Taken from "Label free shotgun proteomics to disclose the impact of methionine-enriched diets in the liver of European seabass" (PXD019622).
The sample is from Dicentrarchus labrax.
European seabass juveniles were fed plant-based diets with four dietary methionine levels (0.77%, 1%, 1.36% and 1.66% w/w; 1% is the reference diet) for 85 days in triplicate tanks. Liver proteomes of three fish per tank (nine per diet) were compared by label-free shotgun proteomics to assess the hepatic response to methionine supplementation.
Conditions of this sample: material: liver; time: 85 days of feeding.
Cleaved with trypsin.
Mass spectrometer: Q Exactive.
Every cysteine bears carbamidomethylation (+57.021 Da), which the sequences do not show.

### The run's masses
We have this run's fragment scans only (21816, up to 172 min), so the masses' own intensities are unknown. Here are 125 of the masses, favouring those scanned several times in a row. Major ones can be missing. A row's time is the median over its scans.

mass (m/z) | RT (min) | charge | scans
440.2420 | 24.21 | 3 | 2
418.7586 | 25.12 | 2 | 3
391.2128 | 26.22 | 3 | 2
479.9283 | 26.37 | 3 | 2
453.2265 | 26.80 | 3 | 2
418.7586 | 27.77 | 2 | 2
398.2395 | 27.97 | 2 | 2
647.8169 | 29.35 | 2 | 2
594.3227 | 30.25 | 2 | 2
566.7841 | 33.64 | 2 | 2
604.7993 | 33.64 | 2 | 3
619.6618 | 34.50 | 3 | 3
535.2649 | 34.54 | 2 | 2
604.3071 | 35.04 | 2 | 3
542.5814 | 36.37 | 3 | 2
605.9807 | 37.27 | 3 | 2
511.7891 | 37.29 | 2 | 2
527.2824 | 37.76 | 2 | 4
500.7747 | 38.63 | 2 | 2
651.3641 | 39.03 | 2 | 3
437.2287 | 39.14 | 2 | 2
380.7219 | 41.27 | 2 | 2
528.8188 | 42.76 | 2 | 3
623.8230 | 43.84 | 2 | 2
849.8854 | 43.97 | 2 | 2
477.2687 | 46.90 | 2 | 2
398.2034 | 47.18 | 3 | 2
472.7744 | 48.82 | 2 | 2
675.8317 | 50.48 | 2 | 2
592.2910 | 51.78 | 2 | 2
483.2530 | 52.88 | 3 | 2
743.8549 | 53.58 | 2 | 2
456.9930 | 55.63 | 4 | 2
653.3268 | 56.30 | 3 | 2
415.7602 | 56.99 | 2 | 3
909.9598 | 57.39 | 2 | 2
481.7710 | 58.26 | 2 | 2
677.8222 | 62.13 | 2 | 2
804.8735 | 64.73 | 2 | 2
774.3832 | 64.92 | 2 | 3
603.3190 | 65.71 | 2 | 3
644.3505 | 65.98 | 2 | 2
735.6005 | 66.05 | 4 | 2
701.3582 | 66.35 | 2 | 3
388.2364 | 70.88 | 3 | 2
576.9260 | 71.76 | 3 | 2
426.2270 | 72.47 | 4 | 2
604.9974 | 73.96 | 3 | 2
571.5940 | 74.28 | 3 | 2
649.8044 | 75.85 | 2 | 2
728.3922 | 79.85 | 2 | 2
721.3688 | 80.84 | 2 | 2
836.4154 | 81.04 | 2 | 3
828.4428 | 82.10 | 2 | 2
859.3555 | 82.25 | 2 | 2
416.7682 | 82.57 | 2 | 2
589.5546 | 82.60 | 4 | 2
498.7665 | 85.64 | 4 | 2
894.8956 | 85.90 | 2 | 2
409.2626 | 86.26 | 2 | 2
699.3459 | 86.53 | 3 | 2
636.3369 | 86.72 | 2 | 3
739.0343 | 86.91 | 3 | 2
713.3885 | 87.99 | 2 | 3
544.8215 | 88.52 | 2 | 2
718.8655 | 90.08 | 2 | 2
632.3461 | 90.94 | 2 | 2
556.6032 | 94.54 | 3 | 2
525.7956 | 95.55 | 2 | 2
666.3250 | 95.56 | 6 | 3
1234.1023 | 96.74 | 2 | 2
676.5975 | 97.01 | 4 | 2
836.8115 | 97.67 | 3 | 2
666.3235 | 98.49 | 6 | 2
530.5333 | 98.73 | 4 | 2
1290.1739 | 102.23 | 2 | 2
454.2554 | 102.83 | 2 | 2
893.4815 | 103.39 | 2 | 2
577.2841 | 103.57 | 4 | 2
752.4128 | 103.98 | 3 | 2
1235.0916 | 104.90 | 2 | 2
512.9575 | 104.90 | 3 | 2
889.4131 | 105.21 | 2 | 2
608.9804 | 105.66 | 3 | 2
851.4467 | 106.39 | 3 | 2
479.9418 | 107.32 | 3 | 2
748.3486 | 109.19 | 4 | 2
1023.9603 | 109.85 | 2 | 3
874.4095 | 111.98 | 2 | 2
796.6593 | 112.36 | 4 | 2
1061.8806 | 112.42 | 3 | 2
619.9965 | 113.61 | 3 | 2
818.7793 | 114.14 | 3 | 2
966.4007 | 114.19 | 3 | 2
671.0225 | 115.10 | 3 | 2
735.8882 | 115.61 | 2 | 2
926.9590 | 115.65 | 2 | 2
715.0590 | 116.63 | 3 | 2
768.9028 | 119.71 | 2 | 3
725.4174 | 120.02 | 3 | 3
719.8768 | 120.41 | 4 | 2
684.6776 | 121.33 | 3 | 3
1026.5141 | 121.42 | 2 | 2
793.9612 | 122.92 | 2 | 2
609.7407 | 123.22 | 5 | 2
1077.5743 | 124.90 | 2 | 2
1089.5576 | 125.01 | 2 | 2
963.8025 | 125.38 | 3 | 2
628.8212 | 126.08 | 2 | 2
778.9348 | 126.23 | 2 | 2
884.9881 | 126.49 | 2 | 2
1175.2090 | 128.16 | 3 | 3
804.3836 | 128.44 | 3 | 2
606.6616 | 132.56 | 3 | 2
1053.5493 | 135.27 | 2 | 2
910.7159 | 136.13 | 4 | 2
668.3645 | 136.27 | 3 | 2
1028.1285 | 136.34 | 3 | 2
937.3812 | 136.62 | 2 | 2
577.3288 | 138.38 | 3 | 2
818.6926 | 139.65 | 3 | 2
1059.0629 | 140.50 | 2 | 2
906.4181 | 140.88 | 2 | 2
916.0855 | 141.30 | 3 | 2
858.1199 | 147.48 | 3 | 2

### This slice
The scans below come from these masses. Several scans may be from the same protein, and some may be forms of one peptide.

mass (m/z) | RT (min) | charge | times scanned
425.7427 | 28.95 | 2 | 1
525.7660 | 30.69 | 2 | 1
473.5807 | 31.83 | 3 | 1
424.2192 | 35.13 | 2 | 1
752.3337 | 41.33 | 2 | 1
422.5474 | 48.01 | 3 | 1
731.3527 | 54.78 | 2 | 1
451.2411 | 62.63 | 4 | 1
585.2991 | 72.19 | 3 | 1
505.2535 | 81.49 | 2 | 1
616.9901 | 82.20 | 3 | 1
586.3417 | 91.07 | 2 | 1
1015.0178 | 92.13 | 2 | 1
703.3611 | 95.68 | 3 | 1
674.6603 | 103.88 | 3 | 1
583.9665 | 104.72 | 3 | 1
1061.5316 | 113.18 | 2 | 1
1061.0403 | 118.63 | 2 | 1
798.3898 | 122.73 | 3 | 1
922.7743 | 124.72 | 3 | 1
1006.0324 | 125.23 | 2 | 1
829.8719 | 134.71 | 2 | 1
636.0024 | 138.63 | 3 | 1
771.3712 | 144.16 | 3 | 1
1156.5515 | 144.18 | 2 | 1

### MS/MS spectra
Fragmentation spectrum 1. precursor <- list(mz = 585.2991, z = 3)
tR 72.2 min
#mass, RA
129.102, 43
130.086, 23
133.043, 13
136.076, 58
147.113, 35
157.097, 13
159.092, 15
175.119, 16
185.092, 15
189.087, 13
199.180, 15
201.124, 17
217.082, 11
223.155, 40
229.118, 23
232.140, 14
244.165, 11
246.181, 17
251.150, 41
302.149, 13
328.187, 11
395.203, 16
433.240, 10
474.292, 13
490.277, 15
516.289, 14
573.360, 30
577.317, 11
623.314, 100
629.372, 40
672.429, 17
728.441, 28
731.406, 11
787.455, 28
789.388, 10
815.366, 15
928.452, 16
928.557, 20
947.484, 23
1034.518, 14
Fragment annotation:
623.314: b6
129.102: y1-H2O
251.150: b2
223.155: a2
147.113: y1
573.360: y5
787.455: y7
130.086: y1-NH3
947.484: y8
229.118: internal ID
201.124: internal SI
246.181: y2
672.429: y6
395.203: b4
490.277: b5-H2O
185.092: internal PS
1034.518: y9
474.292: y4
157.097: internal PS-CO
133.043: immonium C(cam)
328.187: internal VVE
789.388: b8-H2O
Peptide candidates:
1. HIGSIDPSCDVVEVVK, probability 99%

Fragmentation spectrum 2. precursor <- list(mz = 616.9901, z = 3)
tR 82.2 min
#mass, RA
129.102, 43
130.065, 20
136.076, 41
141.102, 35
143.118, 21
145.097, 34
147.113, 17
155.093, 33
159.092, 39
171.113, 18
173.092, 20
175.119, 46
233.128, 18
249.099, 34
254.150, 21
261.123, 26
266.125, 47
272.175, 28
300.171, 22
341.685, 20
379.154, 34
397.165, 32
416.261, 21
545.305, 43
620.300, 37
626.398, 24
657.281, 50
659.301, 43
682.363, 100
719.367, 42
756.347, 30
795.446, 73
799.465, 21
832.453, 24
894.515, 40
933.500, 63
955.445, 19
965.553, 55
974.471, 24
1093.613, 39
Fragment annotation: none made
Peptide candidates: no peptide assigned

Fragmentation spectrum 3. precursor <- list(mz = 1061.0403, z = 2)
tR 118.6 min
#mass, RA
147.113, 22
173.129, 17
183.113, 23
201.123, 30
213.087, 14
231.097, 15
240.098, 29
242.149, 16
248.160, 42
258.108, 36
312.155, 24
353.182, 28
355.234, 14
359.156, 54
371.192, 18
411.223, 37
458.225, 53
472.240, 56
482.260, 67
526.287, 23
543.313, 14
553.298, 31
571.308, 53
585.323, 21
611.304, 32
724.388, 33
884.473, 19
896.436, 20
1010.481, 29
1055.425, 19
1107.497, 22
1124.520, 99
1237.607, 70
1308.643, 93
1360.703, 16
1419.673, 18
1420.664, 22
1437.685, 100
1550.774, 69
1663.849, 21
Fragment annotation:
1437.685: y13
1124.520: y10
1308.643: y12
1237.607: y11
1550.774: y14
482.260: y4
472.240: internal TEQL
359.156: internal TEQ
571.308: b5
458.225: b4
248.160: y2
411.223: y3
258.108: internal EQ
724.388: y6
611.304: y5
553.298: b5-H2O
201.123: b2
240.098: internal EQ-H2O
1010.481: y9
353.182: internal EQL-H2O
312.155: b3-H2O
183.113: b2-H2O
147.113: y1
1107.497: y10-NH3
1420.664: y13-NH3
1663.849: y15
896.436: y8
884.473: b8
1419.673: y13-H2O
371.192: internal EQL
173.129: a2
242.149: internal QL
231.097: internal TE
543.313: a5
213.087: internal TE-H2O
355.234: internal QLI
Peptide candidates:
1. VTEQLIEAINNGDLEAYTK, probability 99%

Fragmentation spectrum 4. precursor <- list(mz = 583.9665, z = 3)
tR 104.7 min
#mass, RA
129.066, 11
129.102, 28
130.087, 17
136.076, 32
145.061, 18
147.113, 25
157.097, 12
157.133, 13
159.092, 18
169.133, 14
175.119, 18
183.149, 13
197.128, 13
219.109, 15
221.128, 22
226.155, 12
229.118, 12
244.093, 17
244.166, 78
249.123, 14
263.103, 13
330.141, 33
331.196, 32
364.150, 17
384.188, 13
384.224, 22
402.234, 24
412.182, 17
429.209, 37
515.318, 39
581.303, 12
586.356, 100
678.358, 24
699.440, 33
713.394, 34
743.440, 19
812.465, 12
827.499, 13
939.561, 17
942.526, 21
Fragment annotation:
586.356: y6
244.166: y2
515.318: y5
429.209: b5
699.440: y7
330.141: b4
331.196: y3
129.102: y1-H2O
147.113: y1
402.234: y4
221.128: internal TF-CO
384.224: y4-H2O
942.526: y9
145.061: b2
130.087: y1-NH3
244.093: internal DQ
412.182: b5-NH3
364.150: internal TFD
249.123: internal TF
263.103: internal FD
827.499: y8
226.155: y2-H2O
157.097: y3-H2O++
Peptide candidates:
1. SGGQVMTFDQLALASPK, probability 99%

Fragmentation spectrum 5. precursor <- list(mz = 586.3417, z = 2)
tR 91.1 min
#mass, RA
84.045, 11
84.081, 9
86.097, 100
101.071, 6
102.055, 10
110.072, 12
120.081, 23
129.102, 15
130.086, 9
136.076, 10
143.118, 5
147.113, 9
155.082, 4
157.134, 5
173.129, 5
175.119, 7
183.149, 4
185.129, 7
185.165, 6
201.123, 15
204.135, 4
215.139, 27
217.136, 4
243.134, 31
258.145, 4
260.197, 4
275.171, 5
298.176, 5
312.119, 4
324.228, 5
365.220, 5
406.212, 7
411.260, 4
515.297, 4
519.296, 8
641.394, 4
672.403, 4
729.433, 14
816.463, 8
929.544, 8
Fragment annotation:
86.097: immonium L/I
243.134: b2
215.139: a2
129.102: y1-H2O
201.123: internal IS
729.433: y6
84.045: immonium E-H2O
102.055: immonium E
84.081: immonium K-NH3
147.113: y1
130.086: y1-NH3
929.544: y8
816.463: y7
519.296: y4
406.212: y3
101.071: immonium Q
324.228: internal PIL
365.220: y6++
275.171: y2
173.129: internal IS-CO
298.176: internal ISP
258.145: y2-NH3
411.260: internal ISPI
Peptide candidates:
1. IEISPILMQK, probability 99%

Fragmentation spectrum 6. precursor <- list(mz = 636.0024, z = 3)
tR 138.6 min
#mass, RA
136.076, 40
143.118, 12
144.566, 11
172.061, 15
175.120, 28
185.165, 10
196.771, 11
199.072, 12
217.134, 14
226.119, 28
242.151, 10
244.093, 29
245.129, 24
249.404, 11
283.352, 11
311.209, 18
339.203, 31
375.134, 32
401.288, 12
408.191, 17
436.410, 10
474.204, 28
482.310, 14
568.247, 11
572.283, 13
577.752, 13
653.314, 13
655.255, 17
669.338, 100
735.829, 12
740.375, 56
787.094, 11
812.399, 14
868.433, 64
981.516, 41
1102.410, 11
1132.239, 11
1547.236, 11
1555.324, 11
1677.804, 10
Fragment annotation:
669.338: y5
868.433: y7
740.375: y6
981.516: y8
136.076: immonium Y
375.134: b3
339.203: internal LPAG
244.093: b2
474.204: b4
226.119: internal PAG
175.120: y1
245.129: internal PF
408.191: y3-NH3
812.399: b8
217.134: internal PF-CO
572.283: y4
242.151: internal LQ
Peptide candidates:
1. NEMVLPAGILQAPFYSR, probability 99%

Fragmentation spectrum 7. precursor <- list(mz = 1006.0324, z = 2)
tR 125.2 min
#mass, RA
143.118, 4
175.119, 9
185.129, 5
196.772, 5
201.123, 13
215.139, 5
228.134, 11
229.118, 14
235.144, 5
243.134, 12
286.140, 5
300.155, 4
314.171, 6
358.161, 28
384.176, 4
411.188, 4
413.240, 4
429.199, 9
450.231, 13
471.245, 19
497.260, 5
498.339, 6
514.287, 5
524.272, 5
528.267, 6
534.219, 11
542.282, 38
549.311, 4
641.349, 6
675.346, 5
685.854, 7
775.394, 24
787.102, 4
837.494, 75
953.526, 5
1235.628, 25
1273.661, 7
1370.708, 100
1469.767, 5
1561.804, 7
Fragment annotation: none made
Peptide candidates: unidentified

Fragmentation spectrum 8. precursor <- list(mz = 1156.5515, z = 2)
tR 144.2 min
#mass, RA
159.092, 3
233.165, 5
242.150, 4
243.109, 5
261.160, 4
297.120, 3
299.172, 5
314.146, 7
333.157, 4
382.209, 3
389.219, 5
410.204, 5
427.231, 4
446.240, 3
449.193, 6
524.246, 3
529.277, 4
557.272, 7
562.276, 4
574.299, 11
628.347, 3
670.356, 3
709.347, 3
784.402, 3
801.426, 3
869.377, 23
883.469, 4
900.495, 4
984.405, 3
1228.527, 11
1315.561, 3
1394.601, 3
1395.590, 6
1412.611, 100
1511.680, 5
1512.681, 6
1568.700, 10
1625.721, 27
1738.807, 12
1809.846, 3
Fragment annotation:
1412.611: y11
1625.721: y14
869.377: y6
1738.807: y15
574.299: b5
1228.527: y9
1568.700: y13
314.146: internal QNA
557.272: b5-NH3
1512.681: y12 13C
449.193: y3
1395.590: y11-NH3
233.165: a2
389.219: b3
243.109: internal QN
299.172: internal NAL
1511.680: y12
883.469: b9-NH3
900.495: b9
261.160: b2
562.276: y4
427.231: internal LQNA
242.150: internal LQ
984.405: y7
784.402: b8-NH3
801.426: b8
1809.846: y16
709.347: y5
1315.561: y10
670.356: b6-NH3
1394.601: y11-H2O
Peptide candidates:
1. FLQNALGGVPSPFDCFLCNR, probability 99%

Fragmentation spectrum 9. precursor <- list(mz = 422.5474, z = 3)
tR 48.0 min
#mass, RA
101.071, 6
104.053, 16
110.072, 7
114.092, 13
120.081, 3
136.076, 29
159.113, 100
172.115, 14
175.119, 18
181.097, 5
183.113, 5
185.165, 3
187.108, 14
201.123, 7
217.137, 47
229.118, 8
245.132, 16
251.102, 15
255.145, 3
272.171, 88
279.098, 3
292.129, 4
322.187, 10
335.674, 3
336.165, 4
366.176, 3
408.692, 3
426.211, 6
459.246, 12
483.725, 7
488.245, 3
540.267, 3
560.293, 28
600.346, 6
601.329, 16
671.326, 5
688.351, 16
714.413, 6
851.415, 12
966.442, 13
Fragment annotation: none made
Peptide candidates: not identified

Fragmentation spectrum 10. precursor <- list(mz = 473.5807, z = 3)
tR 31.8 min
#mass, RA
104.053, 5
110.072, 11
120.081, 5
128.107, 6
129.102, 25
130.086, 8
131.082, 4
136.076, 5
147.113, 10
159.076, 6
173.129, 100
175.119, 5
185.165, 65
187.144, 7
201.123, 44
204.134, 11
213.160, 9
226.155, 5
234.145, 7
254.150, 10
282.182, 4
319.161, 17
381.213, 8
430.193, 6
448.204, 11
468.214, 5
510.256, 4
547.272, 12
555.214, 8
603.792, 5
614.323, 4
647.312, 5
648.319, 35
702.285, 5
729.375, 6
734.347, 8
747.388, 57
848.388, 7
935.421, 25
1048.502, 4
Fragment annotation:
185.165: a2
129.102: y1-H2O
935.421: y8
110.072: immonium H
147.113: y1
213.160: b2
130.086: y1-NH3
381.213: y3
734.347: y6
848.388: y7
234.145: y2
603.792: y11++
120.081: immonium F
647.312: y5
468.214: y8++
510.256: y4
1048.502: y9
Peptide candidates:
1. VIGTISNSHEFSK, probability 99%
Looks chimeric with: SIVTVEDGK (2+), giving b2 201.123, y2 204.134, y3 319.161, y4 448.204, y5 547.272, y6 648.319, y7 747.388

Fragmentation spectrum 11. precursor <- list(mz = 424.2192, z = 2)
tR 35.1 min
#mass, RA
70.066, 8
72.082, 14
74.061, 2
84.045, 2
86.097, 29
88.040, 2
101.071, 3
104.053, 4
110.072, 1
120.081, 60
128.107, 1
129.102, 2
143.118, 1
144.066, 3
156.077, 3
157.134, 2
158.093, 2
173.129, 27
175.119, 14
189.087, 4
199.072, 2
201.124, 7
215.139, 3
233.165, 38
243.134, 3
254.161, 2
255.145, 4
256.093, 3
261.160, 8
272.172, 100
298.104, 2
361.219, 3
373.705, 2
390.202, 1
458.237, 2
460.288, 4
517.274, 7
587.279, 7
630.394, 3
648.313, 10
Fragment annotation:
272.172: y2
120.081: immonium F
233.165: a2
86.097: immonium L/I
175.119: y1
261.160: b2
70.066: immonium P
587.279: y5
255.145: y2-NH3
243.134: internal LE
215.139: internal LE-CO
88.040: immonium D
254.161: y2-H2O
84.045: immonium E-H2O
458.237: y4
158.093: y1-NH3
390.202: b3
Peptide candidates:
1. FLEADPR, probability 95%

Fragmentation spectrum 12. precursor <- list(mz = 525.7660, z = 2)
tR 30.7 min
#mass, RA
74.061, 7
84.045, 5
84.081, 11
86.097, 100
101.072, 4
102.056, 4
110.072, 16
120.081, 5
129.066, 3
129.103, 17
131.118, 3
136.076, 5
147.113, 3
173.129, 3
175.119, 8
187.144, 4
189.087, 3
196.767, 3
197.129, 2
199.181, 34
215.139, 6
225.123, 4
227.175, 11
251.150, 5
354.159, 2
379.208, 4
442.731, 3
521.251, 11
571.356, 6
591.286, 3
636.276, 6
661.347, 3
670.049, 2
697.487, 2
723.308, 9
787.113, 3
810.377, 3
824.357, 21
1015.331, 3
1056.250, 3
Fragment annotation:
86.097: immonium L/I
199.181: a2
824.357: y7
521.251: y4
227.175: b2
723.308: y6
175.119: y1
74.061: immonium T
636.276: y5
215.139: internal LT
84.045: immonium Q-NH3
187.144: internal LT-CO
101.072: immonium Q
189.087: internal TS
197.129: internal LT-H2O
Peptide candidates:
1. LLTSDSQMR, probability 99%

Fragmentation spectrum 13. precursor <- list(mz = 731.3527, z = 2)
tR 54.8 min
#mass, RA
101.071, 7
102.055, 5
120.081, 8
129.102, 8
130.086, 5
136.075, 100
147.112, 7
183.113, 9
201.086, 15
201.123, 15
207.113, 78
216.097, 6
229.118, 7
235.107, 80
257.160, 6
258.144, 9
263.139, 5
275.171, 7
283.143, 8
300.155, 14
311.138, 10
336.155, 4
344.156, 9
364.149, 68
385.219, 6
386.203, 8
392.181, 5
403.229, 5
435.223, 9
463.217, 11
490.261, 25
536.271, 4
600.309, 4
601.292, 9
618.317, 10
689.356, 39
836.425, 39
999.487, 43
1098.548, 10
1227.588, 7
Fragment annotation:
136.075: immonium Y
235.107: b2
207.113: a2
364.149: b3
999.487: y8
836.425: y7
689.356: y6
490.261: y4
201.123: internal EV-CO
201.086: internal AE
300.155: internal AEV
463.217: b4
618.317: y5
1098.548: y9
311.138: internal YF
435.223: a4
258.144: y2-NH3
601.292: y5-NH3
344.156: internal QSQ
129.102: y1-H2O
386.203: y3-NH3
120.081: immonium F
283.143: internal YF-CO
147.112: y1
275.171: y2
229.118: internal EV
1227.588: y10
101.071: immonium Q
257.160: y2-H2O
385.219: y3-H2O
216.097: internal QS
130.086: y1-NH3
403.229: y3
102.055: immonium E
392.181: internal EVY
263.139: internal VY
600.309: y5-H2O
336.155: a3
Peptide candidates:
1. YAEVYFAQSQQK, probability 99%

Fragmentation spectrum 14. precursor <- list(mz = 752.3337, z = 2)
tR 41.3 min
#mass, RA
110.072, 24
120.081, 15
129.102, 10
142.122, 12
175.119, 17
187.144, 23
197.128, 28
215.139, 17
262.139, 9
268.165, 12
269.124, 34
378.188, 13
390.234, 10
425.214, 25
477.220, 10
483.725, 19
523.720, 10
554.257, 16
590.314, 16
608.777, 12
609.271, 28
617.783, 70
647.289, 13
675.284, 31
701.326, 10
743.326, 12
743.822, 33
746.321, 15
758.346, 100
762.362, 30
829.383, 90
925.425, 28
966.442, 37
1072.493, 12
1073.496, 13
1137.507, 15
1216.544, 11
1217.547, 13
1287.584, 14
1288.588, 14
Fragment annotation:
758.346: y6
829.383: y7
617.783: y11++
966.442: y8
269.124: internal PGN
743.822: prec-NH3++
675.284: b7
609.271: y11-NH3++
425.214: y3
110.072: immonium H
483.725: y8++
175.119: y1
554.257: y4
746.321: b8
120.081: immonium F
1137.507: y10
1288.588: y12-H2O 13C
1287.584: y12-H2O
647.289: a7
1217.547: y11-H2O 13C
608.777: y11-H2O++
743.326: prec-H2O++
1216.544: y11-H2O
477.220: internal PGNHA
701.326: y5
Peptide candidates:
1. [Gln->pyro-Glu]-QSAPGNHAGFEYSR, probability 99%

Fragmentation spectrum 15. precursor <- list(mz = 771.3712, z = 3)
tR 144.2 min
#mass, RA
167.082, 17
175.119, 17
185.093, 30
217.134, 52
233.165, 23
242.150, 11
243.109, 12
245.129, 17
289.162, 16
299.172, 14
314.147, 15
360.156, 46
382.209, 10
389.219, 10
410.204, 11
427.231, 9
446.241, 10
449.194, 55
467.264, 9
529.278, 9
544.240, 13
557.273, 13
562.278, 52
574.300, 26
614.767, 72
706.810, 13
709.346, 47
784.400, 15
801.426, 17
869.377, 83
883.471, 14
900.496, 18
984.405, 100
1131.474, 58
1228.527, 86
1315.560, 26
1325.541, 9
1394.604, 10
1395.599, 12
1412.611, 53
Same neutral mass as scan 8, at another charge and at about the same time. Shared peaks include scan 8's y3, y4, y5, y6, y7, y9, y10 and y11.
Fragment annotation:
984.405: y7
1228.527: y9
869.377: y6
614.767: y9++
1131.474: y8
449.194: y3
1412.611: y11
562.278: y4
217.134: internal PF-CO
709.346: y5
360.156: internal PFD
185.093: internal PS
574.300: b5
1315.560: y10
233.165: a2
900.496: b9
167.082: internal PS-H2O
175.119: y1
245.129: internal PF
801.426: b8
289.162: y2
314.147: internal QNA
784.400: b8-NH3
299.172: internal NAL
883.471: b9-NH3
557.273: b5-NH3
544.240: internal PSPFD
706.810: y11++
1395.599: y11-H2O 13C
243.109: internal QN
242.150: internal LQ
389.219: b3
1394.604: y11-H2O
427.231: internal LQNA
Peptide candidates:
1. FLQNALGGVPSPFDCFLCNR, probability 99%

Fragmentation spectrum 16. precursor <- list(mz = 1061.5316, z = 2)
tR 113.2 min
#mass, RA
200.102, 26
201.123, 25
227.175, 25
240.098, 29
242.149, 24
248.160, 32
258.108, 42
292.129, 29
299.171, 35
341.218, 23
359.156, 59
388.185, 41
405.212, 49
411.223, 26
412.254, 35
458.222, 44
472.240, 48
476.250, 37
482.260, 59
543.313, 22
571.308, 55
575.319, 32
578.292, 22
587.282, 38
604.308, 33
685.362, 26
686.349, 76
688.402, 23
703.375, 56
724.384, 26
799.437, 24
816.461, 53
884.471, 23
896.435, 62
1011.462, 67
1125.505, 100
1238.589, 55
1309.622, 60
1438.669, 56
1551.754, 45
Against scan 3, the neutral mass is about 0.98 Da heavier. Shared peaks include that scan's b4, b5, b8, y2, y3, y4, y6 and y8. Moved by the same mass: scan 3's y9 to 1011.462, y10 to 1125.505, y11 to 1238.589, y12 to 1309.622, y13 to 1438.669.
Fragment annotation:
1125.505: y10
1011.462: y9
896.435: y8
1309.622: y12
359.156: internal TEQ
482.260: y4
1438.669: y13
1238.589: y11
571.308: b5
472.240: internal TEQL
1551.754: y14
458.222: b4
258.108: internal EQ
299.171: internal AIN
248.160: y2
240.098: internal EQ-H2O
411.223: y3
724.384: y6
201.123: b2
227.175: internal LI
242.149: internal QL
884.471: b8
543.313: a5
Peptide candidates:
1. VTEQLIEAINN[Deamidated]GDLEAYTK, probability 99%

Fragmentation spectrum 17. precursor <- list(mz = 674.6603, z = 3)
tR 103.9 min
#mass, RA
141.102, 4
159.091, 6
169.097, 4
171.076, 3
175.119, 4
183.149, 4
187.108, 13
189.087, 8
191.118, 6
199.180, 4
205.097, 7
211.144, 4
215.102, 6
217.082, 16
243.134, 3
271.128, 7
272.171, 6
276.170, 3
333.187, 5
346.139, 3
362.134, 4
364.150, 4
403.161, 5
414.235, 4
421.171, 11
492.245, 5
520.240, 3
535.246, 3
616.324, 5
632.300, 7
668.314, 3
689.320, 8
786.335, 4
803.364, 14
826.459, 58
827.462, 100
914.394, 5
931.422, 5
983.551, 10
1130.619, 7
Fragment annotation:
803.364: y8
689.320: y7
632.300: y6
159.091: immonium W
191.118: a2
931.422: y9
914.394: y9-NH3
333.187: y3
175.119: y1
786.335: y8-NH3
535.246: y5
Peptide candidates:
1. AFNTLSAWSLQNGPSDASR, probability 90%

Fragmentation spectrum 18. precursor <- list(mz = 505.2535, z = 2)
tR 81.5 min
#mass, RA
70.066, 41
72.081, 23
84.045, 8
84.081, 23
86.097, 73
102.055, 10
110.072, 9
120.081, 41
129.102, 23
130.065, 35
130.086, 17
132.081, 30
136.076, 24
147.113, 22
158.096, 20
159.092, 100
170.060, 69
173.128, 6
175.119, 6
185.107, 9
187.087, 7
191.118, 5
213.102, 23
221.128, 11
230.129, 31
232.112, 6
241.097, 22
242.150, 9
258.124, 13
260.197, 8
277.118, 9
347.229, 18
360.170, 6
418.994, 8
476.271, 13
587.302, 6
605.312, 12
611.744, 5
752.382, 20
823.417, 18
Fragment annotation:
159.092: immonium W
86.097: immonium L/I
120.081: immonium F
230.129: a2
129.102: y1-H2O
84.081: immonium K-NH3
147.113: y1
752.382: y6
347.229: y3
823.417: y7
130.086: y1-NH3
258.124: b2
476.271: y4
605.312: y5
102.055: immonium E
277.118: internal FE
260.197: y2
84.045: immonium E-H2O
587.302: y5-H2O
Peptide candidates:
1. WAFEESLK, probability 99%

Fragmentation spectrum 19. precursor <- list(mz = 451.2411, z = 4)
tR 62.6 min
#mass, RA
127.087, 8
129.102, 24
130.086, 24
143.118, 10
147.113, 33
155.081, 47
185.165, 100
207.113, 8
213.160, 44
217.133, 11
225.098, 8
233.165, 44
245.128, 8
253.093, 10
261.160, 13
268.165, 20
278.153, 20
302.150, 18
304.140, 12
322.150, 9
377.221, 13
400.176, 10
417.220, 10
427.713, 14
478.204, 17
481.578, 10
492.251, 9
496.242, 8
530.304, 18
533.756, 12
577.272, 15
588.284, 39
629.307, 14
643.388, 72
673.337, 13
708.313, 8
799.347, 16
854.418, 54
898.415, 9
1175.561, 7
Fragment annotation:
185.165: a2
854.418: y7
155.081: internal PG
233.165: internal IF-CO
213.160: b2
588.284: y10++
147.113: y1
130.086: y1-NH3
129.102: y1-H2O
268.165: internal PGL
278.153: y2
302.150: internal FPG
478.204: internal PQHD
577.272: internal PQHDV
629.307: y5
427.713: y7++
261.160: internal IF
673.337: y12++
377.221: y3
304.140: internal PSH-H2O
217.133: internal FP-CO
253.093: internal HD
481.578: y13+++
492.251: y4
322.150: internal PSH
708.313: internal PQHDVM
245.128: internal FP
127.087: internal PG-CO
496.242: y8++
225.098: internal SH
1175.561: y10
Peptide candidates:
1. VIFPGLPSHPQHDVMK, probability 99%

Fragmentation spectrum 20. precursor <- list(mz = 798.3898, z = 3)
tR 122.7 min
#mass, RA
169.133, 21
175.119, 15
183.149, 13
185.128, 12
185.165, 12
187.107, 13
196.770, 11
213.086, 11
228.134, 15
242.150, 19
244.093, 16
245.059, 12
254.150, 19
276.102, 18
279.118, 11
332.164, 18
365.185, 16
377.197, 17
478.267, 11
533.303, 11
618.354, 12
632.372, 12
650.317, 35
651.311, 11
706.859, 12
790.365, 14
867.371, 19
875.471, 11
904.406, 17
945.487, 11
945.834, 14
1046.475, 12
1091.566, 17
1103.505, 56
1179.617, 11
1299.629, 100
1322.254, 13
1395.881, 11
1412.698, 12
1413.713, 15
Fragment annotation: none made
Peptide candidates: no confident match

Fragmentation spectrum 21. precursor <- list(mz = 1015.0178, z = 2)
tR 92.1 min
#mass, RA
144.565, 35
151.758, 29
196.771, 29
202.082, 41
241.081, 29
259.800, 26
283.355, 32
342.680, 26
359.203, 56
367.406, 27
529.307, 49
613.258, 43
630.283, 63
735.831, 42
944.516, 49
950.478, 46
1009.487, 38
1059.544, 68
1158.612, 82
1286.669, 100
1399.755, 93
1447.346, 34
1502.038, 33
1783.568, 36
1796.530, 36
Fragment annotation:
1286.669: y12
1399.755: y13
1158.612: y11
1059.544: y10
630.283: b6
359.203: y3
944.516: y9
529.307: y5
613.258: b6-NH3
202.082: b2
Peptide candidates:
1. NSNSNIIQVDQSSLGLPSR, probability 90%

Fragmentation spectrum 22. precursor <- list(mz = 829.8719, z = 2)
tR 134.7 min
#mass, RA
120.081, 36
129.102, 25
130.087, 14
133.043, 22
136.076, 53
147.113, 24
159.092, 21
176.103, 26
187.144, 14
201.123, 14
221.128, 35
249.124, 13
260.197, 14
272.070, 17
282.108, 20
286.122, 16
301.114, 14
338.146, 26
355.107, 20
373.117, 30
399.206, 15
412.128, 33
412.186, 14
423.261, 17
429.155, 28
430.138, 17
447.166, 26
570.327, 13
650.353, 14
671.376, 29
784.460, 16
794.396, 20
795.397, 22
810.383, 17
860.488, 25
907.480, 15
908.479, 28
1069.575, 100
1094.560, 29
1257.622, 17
Fragment annotation:
1069.575: y9
136.076: immonium Y
120.081: immonium F
221.128: internal TF-CO
412.128: b4-H2O
373.117: b3
671.376: y5
129.102: y1-H2O
147.113: y1
133.043: immonium C(cam)
355.107: b3-H2O
272.070: b2
423.261: y3
430.138: b4
286.122: internal PGM
784.460: y6
399.206: internal PGMI
130.087: y1-NH3
260.197: y2
412.186: internal TFY
249.124: internal TF
570.327: y4
Peptide candidates:
1. [Gln->pyro-Glu]-QCTGCPGMITFYIK, probability 99%

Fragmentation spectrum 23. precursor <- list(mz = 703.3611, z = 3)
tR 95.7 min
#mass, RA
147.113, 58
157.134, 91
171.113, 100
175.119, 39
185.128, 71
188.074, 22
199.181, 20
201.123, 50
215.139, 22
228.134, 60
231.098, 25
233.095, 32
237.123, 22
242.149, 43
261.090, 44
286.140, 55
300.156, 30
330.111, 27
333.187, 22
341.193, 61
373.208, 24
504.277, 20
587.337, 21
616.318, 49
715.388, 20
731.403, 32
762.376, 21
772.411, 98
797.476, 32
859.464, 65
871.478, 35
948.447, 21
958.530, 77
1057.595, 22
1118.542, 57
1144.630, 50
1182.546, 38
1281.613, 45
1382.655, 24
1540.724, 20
Fragment annotation:
157.134: a2
185.128: b2
147.113: y1
1281.613: y11
242.149: y4-H2O++
1182.546: y10
300.156: internal ELG
373.208: y3
948.447: y8
762.376: y6
Peptide candidates:
1. IATELGLEVSFADCTKPEK, probability 90%

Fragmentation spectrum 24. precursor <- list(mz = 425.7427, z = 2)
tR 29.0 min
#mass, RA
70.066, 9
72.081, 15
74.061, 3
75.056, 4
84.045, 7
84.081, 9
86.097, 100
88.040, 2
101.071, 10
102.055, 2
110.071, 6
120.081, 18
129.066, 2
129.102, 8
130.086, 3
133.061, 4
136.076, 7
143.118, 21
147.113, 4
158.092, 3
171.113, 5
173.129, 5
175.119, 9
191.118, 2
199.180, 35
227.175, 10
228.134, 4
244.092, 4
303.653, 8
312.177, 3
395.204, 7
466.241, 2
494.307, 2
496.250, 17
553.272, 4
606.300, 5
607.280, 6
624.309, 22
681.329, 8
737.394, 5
Fragment annotation:
86.097: immonium L/I
199.180: a2
624.309: y5
496.250: y4
101.071: immonium Q
227.175: b2
175.119: y1
303.653: y5-H2O++
84.045: immonium Q-NH3
395.204: y3
136.076: immonium Y
607.280: y5-NH3
737.394: y6
606.300: y5-H2O
74.061: immonium T
158.092: y1-NH3
Peptide candidates:
1. LLQTGYR, probability 99%

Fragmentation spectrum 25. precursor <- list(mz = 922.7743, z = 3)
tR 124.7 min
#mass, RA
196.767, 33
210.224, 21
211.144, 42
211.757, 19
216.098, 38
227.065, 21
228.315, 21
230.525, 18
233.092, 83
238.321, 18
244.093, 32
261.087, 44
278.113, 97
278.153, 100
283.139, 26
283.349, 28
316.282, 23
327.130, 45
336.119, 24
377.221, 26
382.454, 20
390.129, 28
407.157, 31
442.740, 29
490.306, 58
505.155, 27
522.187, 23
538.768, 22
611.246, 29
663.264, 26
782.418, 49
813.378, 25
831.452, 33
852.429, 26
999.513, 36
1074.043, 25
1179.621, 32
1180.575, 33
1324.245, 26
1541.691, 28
Fragment annotation:
278.153: y2
278.113: b2
490.306: y4
261.087: b2-NH3
1180.575: y20++
831.452: y14++
407.157: b3
390.129: b3-NH3
505.155: b4-NH3
377.221: y3
336.119: internal GYD
522.187: b4
Peptide candidates:
1. YNEDTFGYDVPIREEGDYILVMK, probability 90%

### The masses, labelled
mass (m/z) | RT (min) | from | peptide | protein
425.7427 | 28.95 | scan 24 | LLQTGYR | STEAP family member 4 (A0A8C4EMN5)
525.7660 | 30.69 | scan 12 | LLTSDSQMR | ENOSF1
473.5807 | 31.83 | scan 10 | VIGTISNSHEFSK | ECE1
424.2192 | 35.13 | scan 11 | FLEADPR | cth
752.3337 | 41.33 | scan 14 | [Gln->pyro-Glu]-QSAPGNHAGFEYSR | cth
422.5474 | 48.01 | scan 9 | unlabelled | -
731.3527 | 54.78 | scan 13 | YAEVYFAQSQQK | mlec
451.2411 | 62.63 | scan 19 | VIFPGLPSHPQHDVMK | cth
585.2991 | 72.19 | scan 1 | HIGSIDPSCDVVEVVK | Protein-serine/threonine kinase (A0A8C4GUY5)
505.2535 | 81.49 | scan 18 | WAFEESLK | ECE1
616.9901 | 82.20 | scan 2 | unlabelled | -
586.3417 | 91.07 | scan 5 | IEISPILMQK | mre11a
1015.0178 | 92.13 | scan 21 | NSNSNIIQVDQSSLGLPSR | ECE1
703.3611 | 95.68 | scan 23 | IATELGLEVSFADCTKPEK | cth
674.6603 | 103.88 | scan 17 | AFNTLSAWSLQNGPSDASR | STEAP family member 4 (A0A8C4EMN5)
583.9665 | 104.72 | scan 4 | SGGQVMTFDQLALASPK | rpl18
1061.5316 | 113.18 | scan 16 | VTEQLIEAINN[Deamidated]GDLEAYTK | camk2d1
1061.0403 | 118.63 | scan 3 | VTEQLIEAINNGDLEAYTK | camk2d1
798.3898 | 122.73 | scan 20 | unlabelled | -
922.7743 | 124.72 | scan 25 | YNEDTFGYDVPIREEGDYILVMK | mlec
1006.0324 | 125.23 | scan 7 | unlabelled | -
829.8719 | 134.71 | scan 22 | [Gln->pyro-Glu]-QCTGCPGMITFYIK | cth
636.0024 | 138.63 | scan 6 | NEMVLPAGILQAPFYSR | ECE1
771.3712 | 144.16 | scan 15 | FLQNALGGVPSPFDCFLCNR | cth
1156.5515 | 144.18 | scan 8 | FLQNALGGVPSPFDCFLCNR | cth

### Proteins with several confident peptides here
- Scans 6, 10, 18 and 21: 4 peptides of Endothelin-converting enzyme 1 (ECE1, E6ZEV2). These scans cover residues 230-248, 455-462, 556-572 and 721-733 of its 752 residues.
- Scans 8, 11, 14, 15, 19, 22 and 23: 6 peptides of Cystathionine gamma-lyase (cth, A0A8P4GIV2). These scans cover residues 55-68, 130-148, 245-264, 286-292, 296-311 and 313-326 of its 409 residues.
- Scans 13 and 25: 2 peptides of Malectin (mlec, A0A8C4F1E5). These scans cover residues 88-122 of its 282 residues.
- Scans 17 and 24: 2 peptides of STEAP family member 4 (LOC127366687, A0A8C4EMN5). These scans cover residues 42-48 and 137-155 of its 504 residues.